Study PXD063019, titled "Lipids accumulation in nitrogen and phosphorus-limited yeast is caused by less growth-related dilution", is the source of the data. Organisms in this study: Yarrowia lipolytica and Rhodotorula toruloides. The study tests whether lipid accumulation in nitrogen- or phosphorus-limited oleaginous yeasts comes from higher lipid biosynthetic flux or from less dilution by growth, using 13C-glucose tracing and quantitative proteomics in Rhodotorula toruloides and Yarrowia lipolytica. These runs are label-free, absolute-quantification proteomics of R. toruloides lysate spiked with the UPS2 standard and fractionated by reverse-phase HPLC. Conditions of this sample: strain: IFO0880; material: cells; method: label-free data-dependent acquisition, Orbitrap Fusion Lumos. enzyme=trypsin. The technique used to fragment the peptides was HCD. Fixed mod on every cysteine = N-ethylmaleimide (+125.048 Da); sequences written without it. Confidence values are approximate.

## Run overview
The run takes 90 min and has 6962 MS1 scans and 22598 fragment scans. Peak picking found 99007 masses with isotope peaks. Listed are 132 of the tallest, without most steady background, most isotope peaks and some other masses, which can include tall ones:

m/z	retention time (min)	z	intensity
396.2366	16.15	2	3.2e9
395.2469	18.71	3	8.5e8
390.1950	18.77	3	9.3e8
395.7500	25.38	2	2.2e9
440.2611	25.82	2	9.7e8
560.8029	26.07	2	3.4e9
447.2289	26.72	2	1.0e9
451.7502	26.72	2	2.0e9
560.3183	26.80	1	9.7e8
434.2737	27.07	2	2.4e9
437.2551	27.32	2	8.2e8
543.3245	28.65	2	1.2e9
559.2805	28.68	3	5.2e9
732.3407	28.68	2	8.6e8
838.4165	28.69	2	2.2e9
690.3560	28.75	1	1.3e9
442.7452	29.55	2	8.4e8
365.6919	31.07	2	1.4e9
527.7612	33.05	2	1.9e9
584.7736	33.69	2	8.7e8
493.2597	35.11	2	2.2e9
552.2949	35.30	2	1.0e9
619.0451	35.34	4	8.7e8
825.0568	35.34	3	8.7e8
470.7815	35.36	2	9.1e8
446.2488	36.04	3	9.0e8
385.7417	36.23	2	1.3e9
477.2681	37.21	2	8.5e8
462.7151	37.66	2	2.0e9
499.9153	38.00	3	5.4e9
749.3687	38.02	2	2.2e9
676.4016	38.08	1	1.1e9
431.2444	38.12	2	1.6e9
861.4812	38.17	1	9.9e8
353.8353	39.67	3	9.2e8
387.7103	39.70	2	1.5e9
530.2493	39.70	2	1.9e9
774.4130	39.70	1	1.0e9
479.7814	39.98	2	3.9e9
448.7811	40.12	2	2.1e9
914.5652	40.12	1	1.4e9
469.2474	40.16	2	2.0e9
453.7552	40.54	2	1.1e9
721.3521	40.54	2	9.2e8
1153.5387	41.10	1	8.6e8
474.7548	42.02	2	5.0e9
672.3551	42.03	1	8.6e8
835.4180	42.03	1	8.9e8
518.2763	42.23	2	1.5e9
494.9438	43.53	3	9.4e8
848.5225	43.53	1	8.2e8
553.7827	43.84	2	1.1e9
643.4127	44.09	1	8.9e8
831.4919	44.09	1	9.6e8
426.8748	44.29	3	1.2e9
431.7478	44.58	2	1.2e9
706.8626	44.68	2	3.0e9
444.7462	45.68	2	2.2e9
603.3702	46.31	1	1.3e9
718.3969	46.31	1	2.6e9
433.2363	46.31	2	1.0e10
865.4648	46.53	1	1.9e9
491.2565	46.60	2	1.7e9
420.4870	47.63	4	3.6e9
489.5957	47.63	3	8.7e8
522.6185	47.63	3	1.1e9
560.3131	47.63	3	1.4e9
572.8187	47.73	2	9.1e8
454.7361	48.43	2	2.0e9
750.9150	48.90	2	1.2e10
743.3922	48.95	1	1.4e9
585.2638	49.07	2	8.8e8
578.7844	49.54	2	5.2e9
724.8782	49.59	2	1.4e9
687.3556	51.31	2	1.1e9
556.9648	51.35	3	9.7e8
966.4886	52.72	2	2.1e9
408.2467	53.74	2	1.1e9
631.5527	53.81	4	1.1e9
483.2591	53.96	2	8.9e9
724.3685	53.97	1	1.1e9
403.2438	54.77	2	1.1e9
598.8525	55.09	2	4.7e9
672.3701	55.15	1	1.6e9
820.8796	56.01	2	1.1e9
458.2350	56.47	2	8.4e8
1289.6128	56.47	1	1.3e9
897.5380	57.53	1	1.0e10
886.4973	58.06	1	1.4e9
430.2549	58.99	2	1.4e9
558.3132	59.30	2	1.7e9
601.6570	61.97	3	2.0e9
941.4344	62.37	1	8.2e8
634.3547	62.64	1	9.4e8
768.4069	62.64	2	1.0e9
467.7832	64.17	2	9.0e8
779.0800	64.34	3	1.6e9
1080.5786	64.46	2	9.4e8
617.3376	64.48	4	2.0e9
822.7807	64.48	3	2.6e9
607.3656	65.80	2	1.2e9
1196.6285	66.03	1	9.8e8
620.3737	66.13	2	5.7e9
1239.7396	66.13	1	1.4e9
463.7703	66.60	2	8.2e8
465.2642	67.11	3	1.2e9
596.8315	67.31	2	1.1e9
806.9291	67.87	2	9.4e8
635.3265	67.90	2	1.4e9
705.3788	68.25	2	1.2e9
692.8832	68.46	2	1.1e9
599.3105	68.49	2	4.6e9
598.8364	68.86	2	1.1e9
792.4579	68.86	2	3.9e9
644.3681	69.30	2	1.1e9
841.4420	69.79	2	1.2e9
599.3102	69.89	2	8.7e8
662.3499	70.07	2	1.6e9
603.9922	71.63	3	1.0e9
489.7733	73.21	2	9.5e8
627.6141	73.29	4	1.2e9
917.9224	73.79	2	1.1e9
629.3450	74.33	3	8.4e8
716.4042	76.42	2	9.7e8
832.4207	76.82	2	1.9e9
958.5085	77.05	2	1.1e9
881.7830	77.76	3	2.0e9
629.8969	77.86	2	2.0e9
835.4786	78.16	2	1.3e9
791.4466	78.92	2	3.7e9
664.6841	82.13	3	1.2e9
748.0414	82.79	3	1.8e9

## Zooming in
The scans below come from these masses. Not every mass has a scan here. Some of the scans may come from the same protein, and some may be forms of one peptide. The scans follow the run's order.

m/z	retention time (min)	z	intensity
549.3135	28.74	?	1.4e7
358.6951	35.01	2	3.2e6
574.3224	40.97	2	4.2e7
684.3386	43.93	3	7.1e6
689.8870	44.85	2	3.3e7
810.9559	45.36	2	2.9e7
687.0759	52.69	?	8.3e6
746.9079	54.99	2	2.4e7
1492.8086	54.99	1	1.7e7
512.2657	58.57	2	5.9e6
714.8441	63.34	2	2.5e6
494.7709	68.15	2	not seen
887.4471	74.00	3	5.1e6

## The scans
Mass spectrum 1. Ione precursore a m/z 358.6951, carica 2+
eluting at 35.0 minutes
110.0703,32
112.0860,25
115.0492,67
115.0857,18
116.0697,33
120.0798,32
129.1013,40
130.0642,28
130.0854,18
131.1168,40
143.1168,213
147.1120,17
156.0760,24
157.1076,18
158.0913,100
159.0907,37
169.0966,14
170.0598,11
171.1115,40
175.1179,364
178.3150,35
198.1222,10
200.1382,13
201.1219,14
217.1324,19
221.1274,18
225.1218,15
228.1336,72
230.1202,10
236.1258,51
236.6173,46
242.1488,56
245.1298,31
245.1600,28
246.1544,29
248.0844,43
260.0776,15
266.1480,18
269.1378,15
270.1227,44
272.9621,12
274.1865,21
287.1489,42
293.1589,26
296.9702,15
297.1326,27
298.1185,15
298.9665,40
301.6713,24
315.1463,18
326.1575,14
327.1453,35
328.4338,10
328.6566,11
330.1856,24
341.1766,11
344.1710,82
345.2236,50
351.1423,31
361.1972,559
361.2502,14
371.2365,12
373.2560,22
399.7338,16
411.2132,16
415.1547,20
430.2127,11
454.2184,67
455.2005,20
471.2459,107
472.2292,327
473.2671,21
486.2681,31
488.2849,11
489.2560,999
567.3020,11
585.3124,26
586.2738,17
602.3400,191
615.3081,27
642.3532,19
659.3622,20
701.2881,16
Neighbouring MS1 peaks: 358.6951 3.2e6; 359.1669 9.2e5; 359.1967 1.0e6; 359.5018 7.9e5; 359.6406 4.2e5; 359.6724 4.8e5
Fragment assignments:
* 175.1179 = y1 +R
* 361.1972 = y2 +W
* 489.2560 = y4 +AG
* 245.1298 = y4 2+
* 602.3400 = y5 +L
* 301.6713 = y5 2+
* 659.3622 = y6 +G
* 330.1856 = y6 2+
* 115.0492 = b2 +GG
* 228.1336 = b3 +L
* 157.1076 = y1-H2O
* 158.0913 = y1-NH3
* 344.1710 = y2-NH3
* 471.2459 = y4-H2O
* 472.2292 = y4-NH3
* 236.6173 = y4-NH3 2+
* 585.3124 = y5-NH3
* 293.1589 = y5-NH3 2+
* 200.1382 = a3
* 143.1168 = internal GL-CO
* 171.1115 = internal GL
* 242.1488 = internal GLA
* 315.1463 = internal AGW
* 112.0860 = imm(R-NH3)
* 159.0907 = imm(W)
Match: GGLAGWR [weak, 45%]; else something else [weak, 55%]
Protein: Major facilitator superfamily domain-containing protein (YALI1_B27429g, A0A1D8N8N7, Yarrowia lipolytica), if the peptide is right

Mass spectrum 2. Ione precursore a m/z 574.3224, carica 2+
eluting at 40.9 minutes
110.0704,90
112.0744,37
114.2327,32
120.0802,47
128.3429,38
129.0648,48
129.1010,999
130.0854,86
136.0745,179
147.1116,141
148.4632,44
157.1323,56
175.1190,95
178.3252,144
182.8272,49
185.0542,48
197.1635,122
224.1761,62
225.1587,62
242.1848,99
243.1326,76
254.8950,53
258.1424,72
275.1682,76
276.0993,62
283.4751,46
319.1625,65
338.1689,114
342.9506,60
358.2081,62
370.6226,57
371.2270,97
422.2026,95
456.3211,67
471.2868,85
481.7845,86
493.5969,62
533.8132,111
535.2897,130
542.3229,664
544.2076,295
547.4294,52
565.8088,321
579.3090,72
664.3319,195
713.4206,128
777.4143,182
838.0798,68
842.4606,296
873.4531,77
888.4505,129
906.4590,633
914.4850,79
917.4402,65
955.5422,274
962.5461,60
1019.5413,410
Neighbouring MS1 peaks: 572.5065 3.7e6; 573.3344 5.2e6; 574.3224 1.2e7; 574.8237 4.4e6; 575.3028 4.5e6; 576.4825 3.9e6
Fragment assignments:
* 147.1116 = y1 +K
* 275.1682 = y2 +Q
* 422.2026 = y3 +M[+15.9949]
* 535.2897 = y4 +L
* 664.3319 = y5 +E
* 777.4143 = y6 +L
* 906.4590 = y7 +E
* 1019.5413 = y8 +L
* 242.1848 = b2 +KL
* 371.2270 = b3 +E
* 129.1010 = y1-H2O
* 130.0854 = y1-NH3
* 258.1424 = y2-NH3
* 358.2081 = y3-CH4SO
* 471.2868 = y4-CH4SO
* 713.4206 = y6-CH4SO
* 842.4606 = y7-CH4SO
* 888.4505 = y7-H2O
* 955.5422 = y8-CH4SO
* 224.1761 = b2-H2O
* 225.1587 = b2-NH3
* 542.3229 = p-CH4SO 2+
* 565.8088 = p-NH3 2+
Match: KLELELM[+15.9949]QK [very strong, 99%]
Protein: Tropomyosin (AAT19DRAFT_8733, A0A2T0AI24)

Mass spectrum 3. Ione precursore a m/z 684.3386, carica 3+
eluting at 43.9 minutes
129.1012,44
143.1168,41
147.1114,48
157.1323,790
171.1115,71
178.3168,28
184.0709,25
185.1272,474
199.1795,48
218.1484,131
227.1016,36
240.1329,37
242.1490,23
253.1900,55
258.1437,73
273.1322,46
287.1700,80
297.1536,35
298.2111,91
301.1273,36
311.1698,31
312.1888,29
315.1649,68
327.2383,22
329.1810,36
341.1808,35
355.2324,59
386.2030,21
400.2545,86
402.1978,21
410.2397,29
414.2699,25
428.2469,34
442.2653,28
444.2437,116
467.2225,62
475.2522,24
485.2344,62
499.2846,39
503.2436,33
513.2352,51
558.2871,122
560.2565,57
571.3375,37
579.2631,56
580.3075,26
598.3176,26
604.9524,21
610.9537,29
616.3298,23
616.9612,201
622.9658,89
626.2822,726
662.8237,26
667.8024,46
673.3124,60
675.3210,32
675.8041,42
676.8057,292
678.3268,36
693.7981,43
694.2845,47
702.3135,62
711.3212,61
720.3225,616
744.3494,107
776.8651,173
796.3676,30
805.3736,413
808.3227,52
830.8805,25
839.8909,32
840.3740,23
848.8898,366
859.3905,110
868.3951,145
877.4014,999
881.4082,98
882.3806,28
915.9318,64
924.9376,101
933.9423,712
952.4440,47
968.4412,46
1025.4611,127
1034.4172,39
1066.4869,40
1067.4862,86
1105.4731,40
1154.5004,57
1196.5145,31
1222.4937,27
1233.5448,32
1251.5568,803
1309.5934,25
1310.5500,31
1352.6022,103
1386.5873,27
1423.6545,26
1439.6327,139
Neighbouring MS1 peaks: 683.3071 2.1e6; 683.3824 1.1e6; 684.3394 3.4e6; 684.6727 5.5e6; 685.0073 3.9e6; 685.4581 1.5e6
Fragment assignments:
* 147.1114 = y1 +K
* 218.1484 = y2 +A
* 444.2437 = y4 +PE
* 558.2871 = y5 +N
* 673.3124 = y6 +D
* 744.3494 = y7 +A
* 881.4082 = y8 +H
* 968.4412 = y9 +S
* 1025.4611 = y10 +G
* 513.2352 = y10 2+
* 1154.5004 = y11 +E
* 1251.5568 = y12 +P
* 626.2822 = y12 2+
* 1352.6022 = y13 +T
* 676.8057 = y13 2+
* 1439.6327 = y14 +S
* 720.3225 = y14 2+
* 776.8651 = y15 2+ +L
* 805.3736 = y16 2+ +G
* 848.8898 = y17 2+ +S
* 877.4014 = y18 2+ +G
* 933.9423 = y19 2+ +L
* 622.9658 = y19 3+
* 185.1272 = b2 +AI
* 298.2111 = b3 +L
* 355.2324 = b4 +G
* 442.2653 = b5 +S
* 499.2846 = b6 +G
* 129.1012 = y1-H2O
* 329.1810 = y3-H2O
* 1233.5448 = y12-H2O
* 667.8024 = y13-H2O 2+
* 711.3212 = y14-H2O 2+
* 796.3676 = y16-H2O 2+
* 839.8909 = y17-H2O 2+
* 840.3740 = y17-NH3 2+
* 868.3951 = y18-H2O 2+
* 924.9376 = y19-H2O 2+
* 157.1323 = a2
* 327.2383 = a4
* 414.2699 = a5
* 678.3268 = p-H2O 3+
* 143.1168 = internal LG-CO
* 171.1115 = internal LG
* 227.1016 = internal PE
* 240.1329 = internal LGS-H2O
* 258.1437 = internal LGS
* 315.1649 = internal LGSG
Match: AILGSGLSTPEGSHADNPEAK [very strong, 99%]
Protein: Uncharacterized protein (FGENESH: predicted gene_17.176, A0A0K3CRV8)

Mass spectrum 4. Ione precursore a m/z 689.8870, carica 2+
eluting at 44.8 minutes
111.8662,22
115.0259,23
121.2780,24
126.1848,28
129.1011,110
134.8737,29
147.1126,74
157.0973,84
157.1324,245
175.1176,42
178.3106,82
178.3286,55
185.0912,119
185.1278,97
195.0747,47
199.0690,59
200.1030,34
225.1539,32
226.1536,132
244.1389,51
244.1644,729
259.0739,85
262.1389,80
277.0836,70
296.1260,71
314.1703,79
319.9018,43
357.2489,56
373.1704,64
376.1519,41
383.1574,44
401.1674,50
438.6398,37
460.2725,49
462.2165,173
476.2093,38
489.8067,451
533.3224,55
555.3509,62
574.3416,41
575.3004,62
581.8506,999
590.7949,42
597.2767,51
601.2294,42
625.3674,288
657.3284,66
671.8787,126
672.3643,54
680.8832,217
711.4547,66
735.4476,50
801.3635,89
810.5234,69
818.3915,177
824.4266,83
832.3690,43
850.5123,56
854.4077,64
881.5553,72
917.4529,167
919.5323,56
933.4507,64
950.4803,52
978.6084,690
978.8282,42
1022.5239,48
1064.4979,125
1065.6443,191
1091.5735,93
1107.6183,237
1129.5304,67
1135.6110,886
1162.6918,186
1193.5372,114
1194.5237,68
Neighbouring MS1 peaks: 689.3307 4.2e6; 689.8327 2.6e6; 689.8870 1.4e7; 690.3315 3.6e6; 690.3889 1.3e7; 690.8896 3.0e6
Fragment assignments:
* 147.1126 = y1 +K
* 244.1644 = y2 +P
* 357.2489 = y3 +L
* 555.3509 = y5 +PT
* 711.4547 = y6 +R
* 810.5234 = y7 +V
* 881.5553 = y8 +A
* 978.6084 = y9 +P
* 489.8067 = y9 2+
* 1065.6443 = y10 +S
* 533.3224 = y10 2+
* 1162.6918 = y11 +P
* 581.8506 = y11 2+
* 625.3674 = y12 2+ +S
* 401.1674 = b4
* 824.4266 = b8
* 1022.5239 = b10 +PT
* 1135.6110 = b11 +L
* 129.1011 = y1-H2O
* 226.1536 = y2-H2O
* 199.0690 = b2-H2O
* 296.1260 = b3-H2O
* 383.1574 = b4-H2O
* 373.1704 = a4
* 1107.6183 = a11
* 680.8832 = p-H2O 2+
* 157.0973 = internal SP-CO
* 185.0912 = internal SP
Match: [+42.0106]-SSPSPAVRPTLPK [very strong, 99%]
Protein: BY PROTMAP: gi|472584436|gb|EMS22030.1| glycerophosphoryl diester phosphodiesterase [Rhodosporidium toruloides NP11] gi|647395225|emb|CDR36482.1| RHTO0S02e02784g1_1 [Rhodosporidium toruloides] (FGENESH: predicted gene_17.170, A0A0K3CVV1)
Probably mixed in: ALEM[+15.9949]VQDIAEDK (2+, m/z 689.33): b2 185.1278, y2 262.1389, b3 314.1703, y4 462.2165, y5 575.3004, y7 818.3915, y8 917.4529, y9 1064.4979, y10 1193.5372

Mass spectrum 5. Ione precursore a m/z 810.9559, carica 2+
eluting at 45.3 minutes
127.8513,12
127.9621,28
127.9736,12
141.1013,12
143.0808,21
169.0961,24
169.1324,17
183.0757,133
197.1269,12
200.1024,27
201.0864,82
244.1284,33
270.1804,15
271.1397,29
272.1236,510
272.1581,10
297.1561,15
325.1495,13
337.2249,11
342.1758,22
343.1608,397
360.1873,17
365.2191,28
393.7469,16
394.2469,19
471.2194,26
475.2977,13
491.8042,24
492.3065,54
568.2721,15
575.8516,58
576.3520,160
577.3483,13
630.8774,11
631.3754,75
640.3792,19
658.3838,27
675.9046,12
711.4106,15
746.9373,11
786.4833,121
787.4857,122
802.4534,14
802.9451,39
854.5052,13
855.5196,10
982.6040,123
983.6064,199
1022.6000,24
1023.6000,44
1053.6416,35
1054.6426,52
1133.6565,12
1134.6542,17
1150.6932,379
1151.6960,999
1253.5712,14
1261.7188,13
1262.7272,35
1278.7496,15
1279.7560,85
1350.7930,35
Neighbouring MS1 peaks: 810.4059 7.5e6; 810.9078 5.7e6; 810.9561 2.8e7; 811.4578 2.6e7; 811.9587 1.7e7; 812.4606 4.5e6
Fragment assignments:
* 475.2977 = y4
* 786.4833 = y7 +PIT
* 982.6040 = y9 +PV
* 491.8042 = y9 2+
* 1053.6416 = y10 +A
* 1150.6932 = y11 +P
* 575.8516 = y11 2+
* 1278.7496 = y12 +Q
* 201.0864 = b2 +[+42.0106]-SA
* 272.1236 = b3 +A
* 343.1608 = b4 +A
* 471.2194 = b5 +Q
* 568.2721 = b6 +P
* 1133.6565 = y11-NH3
* 1261.7188 = y12-NH3
* 630.8774 = y12-H2O 2+
* 183.0757 = b2-H2O
* 325.1495 = b4-H2O
* 244.1284 = a3
* 141.1013 = internal PA-CO
* 143.0808 = internal AA
* 169.0961 = internal PA
* 169.1324 = internal PV-CO
* 197.1269 = internal PV
* 200.1024 = internal AQ
* 271.1397 = internal AAQ
* 297.1561 = internal AQP
* 342.1758 = internal AAAQ
* 365.2191 = internal PAPV
* 640.3792 = internal PITTAR
* 787.4857 = y7 iso1
Match: [+42.0106]-SAAAQPAPVPITTARK [very strong, 99%]
Protein: GTP-binding protein RAB5 (FGENESH: predicted gene_13.270, A0A0K3CLP3)

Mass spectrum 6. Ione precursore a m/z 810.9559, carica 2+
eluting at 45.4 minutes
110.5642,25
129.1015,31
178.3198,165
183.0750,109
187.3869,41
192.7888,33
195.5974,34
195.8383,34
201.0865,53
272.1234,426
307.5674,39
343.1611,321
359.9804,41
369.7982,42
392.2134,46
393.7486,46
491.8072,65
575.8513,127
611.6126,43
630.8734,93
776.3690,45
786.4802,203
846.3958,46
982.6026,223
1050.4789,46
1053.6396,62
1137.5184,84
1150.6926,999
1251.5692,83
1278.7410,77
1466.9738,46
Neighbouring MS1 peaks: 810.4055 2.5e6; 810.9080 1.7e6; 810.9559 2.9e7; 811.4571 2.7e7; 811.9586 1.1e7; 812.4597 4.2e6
The same precursor as scan 5 and at about the same time. Shared peaks include scan 5's b4, y7, y9, y9 2+, y10, y11, y11 2+ and y12.
Fragment assignments:
* 786.4802 = y7
* 982.6026 = y9 +PV
* 491.8072 = y9 2+
* 1053.6396 = y10 +A
* 1150.6926 = y11 +P
* 575.8513 = y11 2+
* 1278.7410 = y12 +Q
* 201.0865 = b2 +[+42.0106]-SA
* 272.1234 = b3 +A
* 343.1611 = b4 +A
* 129.1015 = y1-H2O
* 630.8734 = y12-H2O 2+
* 183.0750 = b2-H2O
Match: [+42.0106]-SAAAQPAPVPITTARK [strong, 90%]
Protein: GTP-binding protein RAB5 (FGENESH: predicted gene_13.270, A0A0K3CLP3)

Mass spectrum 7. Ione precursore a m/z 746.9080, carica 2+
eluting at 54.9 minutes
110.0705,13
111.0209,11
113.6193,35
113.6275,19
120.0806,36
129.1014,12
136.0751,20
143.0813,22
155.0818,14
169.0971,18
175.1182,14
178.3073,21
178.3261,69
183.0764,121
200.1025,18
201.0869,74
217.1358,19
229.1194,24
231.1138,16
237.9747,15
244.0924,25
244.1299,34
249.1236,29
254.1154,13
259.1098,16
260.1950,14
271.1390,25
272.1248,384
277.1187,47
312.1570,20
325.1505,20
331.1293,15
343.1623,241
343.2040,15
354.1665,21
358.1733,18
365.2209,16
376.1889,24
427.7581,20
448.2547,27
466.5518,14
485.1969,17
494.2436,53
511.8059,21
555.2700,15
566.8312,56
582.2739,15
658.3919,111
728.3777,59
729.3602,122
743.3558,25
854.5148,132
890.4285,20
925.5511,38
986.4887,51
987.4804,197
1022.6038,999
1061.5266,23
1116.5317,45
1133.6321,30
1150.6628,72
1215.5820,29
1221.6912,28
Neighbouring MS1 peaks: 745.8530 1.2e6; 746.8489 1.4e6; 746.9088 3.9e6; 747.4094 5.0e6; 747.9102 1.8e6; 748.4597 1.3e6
Relative to scan 5, this peptide measures about 128.10 Da lighter. The peaks in common include that scan's b2, b3 and b4. Moved by the same mass, divided by the ion's charge: scan 5's y7 to 658.3919 (y6 here), y9 to 854.5148 (y8 here), y9 2+ to 427.7581 (y8 2+ here), y10 to 925.5511 (y9 here), y11 to 1022.6038 (y10 here).
Fragment assignments:
* 175.1182 = y1 +R
* 448.2547 = y4 +TTA
* 658.3919 = y6 +PI
* 854.5148 = y8 +PV
* 427.7581 = y8 2+
* 925.5511 = y9 +A
* 1022.6038 = y10 +P
* 511.8059 = y10 2+
* 1150.6628 = y11 +Q
* 1221.6912 = y12 +A
* 201.0869 = b2 +[+42.0106]-SA
* 272.1248 = b3 +A
* 343.1623 = b4 +A
* 1133.6321 = y11-NH3
* 566.8312 = y11-H2O 2+
* 183.0764 = b2-H2O
* 254.1154 = b3-H2O
* 325.1505 = b4-H2O
* 244.1299 = a3
* 143.0813 = internal AA
* 169.0971 = internal PA
* 200.1025 = internal AQ
* 271.1390 = internal AAQ
* 365.2209 = internal PAPV
Match: [+42.0106]-SAAAQPAPVPITTAR [very strong, 99%]
Protein: GTP-binding protein RAB5 (FGENESH: predicted gene_13.270, A0A0K3CLP3)

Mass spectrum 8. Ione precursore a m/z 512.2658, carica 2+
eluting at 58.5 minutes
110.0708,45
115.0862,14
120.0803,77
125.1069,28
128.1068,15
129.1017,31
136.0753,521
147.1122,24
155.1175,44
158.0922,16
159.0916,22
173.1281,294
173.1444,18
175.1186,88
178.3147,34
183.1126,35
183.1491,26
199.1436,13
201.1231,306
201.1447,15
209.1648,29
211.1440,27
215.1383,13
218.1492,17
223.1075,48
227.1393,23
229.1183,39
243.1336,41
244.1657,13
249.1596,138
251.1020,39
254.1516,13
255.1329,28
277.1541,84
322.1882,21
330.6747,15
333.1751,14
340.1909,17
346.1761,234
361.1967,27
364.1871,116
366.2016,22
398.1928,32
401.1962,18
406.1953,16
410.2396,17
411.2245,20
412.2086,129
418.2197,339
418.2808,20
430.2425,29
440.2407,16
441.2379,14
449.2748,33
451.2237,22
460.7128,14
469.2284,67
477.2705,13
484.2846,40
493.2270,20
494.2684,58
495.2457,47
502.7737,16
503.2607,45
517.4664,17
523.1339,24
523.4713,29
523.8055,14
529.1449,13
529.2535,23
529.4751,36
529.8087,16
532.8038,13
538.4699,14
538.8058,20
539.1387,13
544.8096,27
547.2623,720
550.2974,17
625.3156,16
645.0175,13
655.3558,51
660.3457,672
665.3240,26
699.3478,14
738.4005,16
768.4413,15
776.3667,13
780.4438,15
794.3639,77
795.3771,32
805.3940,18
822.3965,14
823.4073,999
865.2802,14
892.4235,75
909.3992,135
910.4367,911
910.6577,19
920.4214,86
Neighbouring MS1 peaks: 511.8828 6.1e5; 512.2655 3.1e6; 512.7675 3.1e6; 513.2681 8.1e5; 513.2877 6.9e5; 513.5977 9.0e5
Fragment assignments:
* 175.1186 = y1 +R
* 361.1967 = y2 +W
* 418.2197 = y3 +G
* 547.2623 = y4 +E
* 660.3457 = y5 +L
* 330.6747 = y5 2+
* 823.4073 = y6 +Y
* 412.2086 = y6 2+
* 910.4367 = y7 +S
* 201.1231 = b2 +LS
* 364.1871 = b3 +Y
* 477.2705 = b4 +L
* 158.0922 = y1-NH3
* 401.1962 = y3-NH3
* 529.2535 = y4-H2O
* 805.3940 = y6-H2O
* 892.4235 = y7-H2O
* 183.1126 = b2-H2O
* 346.1761 = b3-H2O
* 173.1281 = a2
* 449.2748 = a4
* 503.2607 = p-H2O 2+
* 215.1383 = internal LE-CO
* 223.1075 = internal SY-CO
* 243.1336 = internal LE
* 249.1596 = internal YL-CO
* 251.1020 = internal SY
* 277.1541 = internal YL
* 406.1953 = internal YLE
* 493.2270 = internal SYLE
* 136.0753 = imm(Y)
* 159.0916 = imm(W)
Match: LSYLEGWR [very strong, 99%]
Protein: UDP-glucose:glycoprotein glucosyltransferase (Rt10032_c03g1250, A0A511KA22)

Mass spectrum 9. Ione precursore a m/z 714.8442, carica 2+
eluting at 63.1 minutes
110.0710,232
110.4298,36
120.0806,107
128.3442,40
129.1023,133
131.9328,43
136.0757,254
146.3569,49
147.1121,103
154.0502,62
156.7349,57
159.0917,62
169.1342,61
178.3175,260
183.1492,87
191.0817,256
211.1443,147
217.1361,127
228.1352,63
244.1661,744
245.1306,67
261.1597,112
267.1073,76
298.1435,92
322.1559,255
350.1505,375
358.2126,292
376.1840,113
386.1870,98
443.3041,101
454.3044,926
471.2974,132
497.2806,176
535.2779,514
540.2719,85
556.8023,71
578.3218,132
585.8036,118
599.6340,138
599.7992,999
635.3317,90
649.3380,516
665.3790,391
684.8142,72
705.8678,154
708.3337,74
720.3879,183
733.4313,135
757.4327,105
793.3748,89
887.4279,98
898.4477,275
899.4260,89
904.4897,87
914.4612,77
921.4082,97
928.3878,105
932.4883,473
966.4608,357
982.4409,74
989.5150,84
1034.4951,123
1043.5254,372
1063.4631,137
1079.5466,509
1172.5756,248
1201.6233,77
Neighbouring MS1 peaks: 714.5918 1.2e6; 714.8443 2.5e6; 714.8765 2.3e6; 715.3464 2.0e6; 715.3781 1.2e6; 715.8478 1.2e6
Fragment assignments: nothing assigned
Match: no confident match

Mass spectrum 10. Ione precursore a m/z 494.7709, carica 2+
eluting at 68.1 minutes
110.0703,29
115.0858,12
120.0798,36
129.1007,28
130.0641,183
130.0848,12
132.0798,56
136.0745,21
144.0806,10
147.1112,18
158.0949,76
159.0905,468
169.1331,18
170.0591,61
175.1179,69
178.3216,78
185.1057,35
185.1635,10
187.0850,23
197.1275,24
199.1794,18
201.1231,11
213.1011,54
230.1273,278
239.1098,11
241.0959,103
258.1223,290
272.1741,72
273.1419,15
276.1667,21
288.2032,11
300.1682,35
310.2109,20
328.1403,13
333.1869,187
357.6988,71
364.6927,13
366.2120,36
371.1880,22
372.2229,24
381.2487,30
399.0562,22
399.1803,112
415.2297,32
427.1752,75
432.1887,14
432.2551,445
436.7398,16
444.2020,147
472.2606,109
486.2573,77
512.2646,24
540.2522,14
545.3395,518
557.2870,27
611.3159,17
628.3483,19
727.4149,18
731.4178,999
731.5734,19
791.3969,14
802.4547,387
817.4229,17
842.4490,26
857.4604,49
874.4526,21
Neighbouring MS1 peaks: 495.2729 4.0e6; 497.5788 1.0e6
Fragment assignments:
* 175.1179 = y1 +R
* 276.1667 = y2 +T
* 333.1869 = y3 +G
* 432.2551 = y4 +V
* 545.3395 = y5 +I
* 731.4178 = y6 +W
* 366.2120 = y6 2+
* 802.4547 = y7 +A
* 258.1223 = b2 +WA
* 444.2020 = b3 +W
* 557.2870 = b4 +I
* 415.2297 = y4-NH3
* 357.6988 = y6-NH3 2+
* 230.1273 = a2
* 486.2573 = p-NH3 2+
* 272.1741 = internal WI-CO
* 300.1682 = internal WI
* 159.0905 = imm(W)
Match: WAWIVGTR [very strong, 99%]
Protein: Uncharacterized protein (Rt10032_c17g5923, A0A511KPW5)

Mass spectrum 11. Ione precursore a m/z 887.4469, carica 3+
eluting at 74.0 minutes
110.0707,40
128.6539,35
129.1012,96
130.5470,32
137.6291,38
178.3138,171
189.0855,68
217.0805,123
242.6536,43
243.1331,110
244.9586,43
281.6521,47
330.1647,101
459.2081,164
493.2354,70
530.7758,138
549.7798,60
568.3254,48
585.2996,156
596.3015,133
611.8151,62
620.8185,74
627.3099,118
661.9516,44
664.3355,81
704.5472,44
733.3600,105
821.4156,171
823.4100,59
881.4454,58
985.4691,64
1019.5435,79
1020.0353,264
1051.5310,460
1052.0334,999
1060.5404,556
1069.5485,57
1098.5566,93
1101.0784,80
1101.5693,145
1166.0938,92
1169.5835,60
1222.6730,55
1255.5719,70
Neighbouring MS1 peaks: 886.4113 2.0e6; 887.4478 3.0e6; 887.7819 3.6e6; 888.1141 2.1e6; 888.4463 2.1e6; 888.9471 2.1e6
Fragment assignments:
* 596.3015 = y5
* 821.4156 = y7 +PQ
* 1060.5404 = y10 +PAA
* 530.7758 = y10 2+
* 985.4691 = b9
* 493.2354 = b9 2+
* 1098.5566 = b10 +L
* 549.7798 = b10 2+
* 1169.5835 = b11 +A
* 585.2996 = b11 2+
* 620.8185 = b12 2+ +A
* 664.3355 = b13 2+ +S
* 611.8151 = b12-H2O 2+
* 881.4454 = p-H2O 3+
* 110.0707 = imm(H)
Match: EHGFTAQTLLAASSSVPAAPQPLTEH [strong, 90%]
Protein: Ubiquinone biosynthesis protein (FGENESH: predicted gene_9.97, A0A0K3CKD1)

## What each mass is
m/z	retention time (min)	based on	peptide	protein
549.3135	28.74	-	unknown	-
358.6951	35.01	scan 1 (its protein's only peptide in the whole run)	GGLAGWR (only a guess)	Major facilitator superfamily domain-containing protein (A0A1D8N8N7), if the peptide is right (rests on one peptide)
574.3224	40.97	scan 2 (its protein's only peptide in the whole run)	KLELELM[+15.9949]QK	Tropomyosin (A0A2T0AI24) (rests on one peptide)
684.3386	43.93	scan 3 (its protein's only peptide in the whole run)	AILGSGLSTPEGSHADNPEAK	Uncharacterized protein (A0A0K3CRV8) (rests on one peptide)
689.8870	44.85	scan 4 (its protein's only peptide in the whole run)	[+42.0106]-SSPSPAVRPTLPK	BY PROTMAP: gi|472584436|gb|EMS22030.1| glycerophosphoryl diester phosphodiesterase [Rhodosporidium toruloides NP11] gi|647395225|emb|CDR36482.1| RHTO0S02e02784g1_1 [Rhodosporidium toruloides] (A0A0K3CVV1) (rests on one peptide)
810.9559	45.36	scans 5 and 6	[+42.0106]-SAAAQPAPVPITTARK	GTP-binding protein RAB5 (A0A0K3CLP3)
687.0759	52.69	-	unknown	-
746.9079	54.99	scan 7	[+42.0106]-SAAAQPAPVPITTAR	GTP-binding protein RAB5 (A0A0K3CLP3)
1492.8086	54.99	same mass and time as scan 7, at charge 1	[+42.0106]-SAAAQPAPVPITTAR	GTP-binding protein RAB5 (A0A0K3CLP3)
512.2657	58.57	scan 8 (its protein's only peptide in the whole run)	LSYLEGWR	UDP-glucose:glycoprotein glucosyltransferase (A0A511KA22) (rests on one peptide)
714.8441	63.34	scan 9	unknown	-
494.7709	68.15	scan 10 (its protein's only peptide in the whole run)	WAWIVGTR	Uncharacterized protein (A0A511KPW5) (rests on one peptide)
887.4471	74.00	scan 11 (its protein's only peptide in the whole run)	EHGFTAQTLLAASSSVPAAPQPLTEH	Ubiquinone biosynthesis protein (A0A0K3CKD1) (rests on one peptide)

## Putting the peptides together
- Scans 5, 6 and 7: 2 peptides of GTP-binding protein RAB5 (FGENESH: predicted gene_13.270, A0A0K3CLP3). These scans cover residues 2-17 of its 211 residues.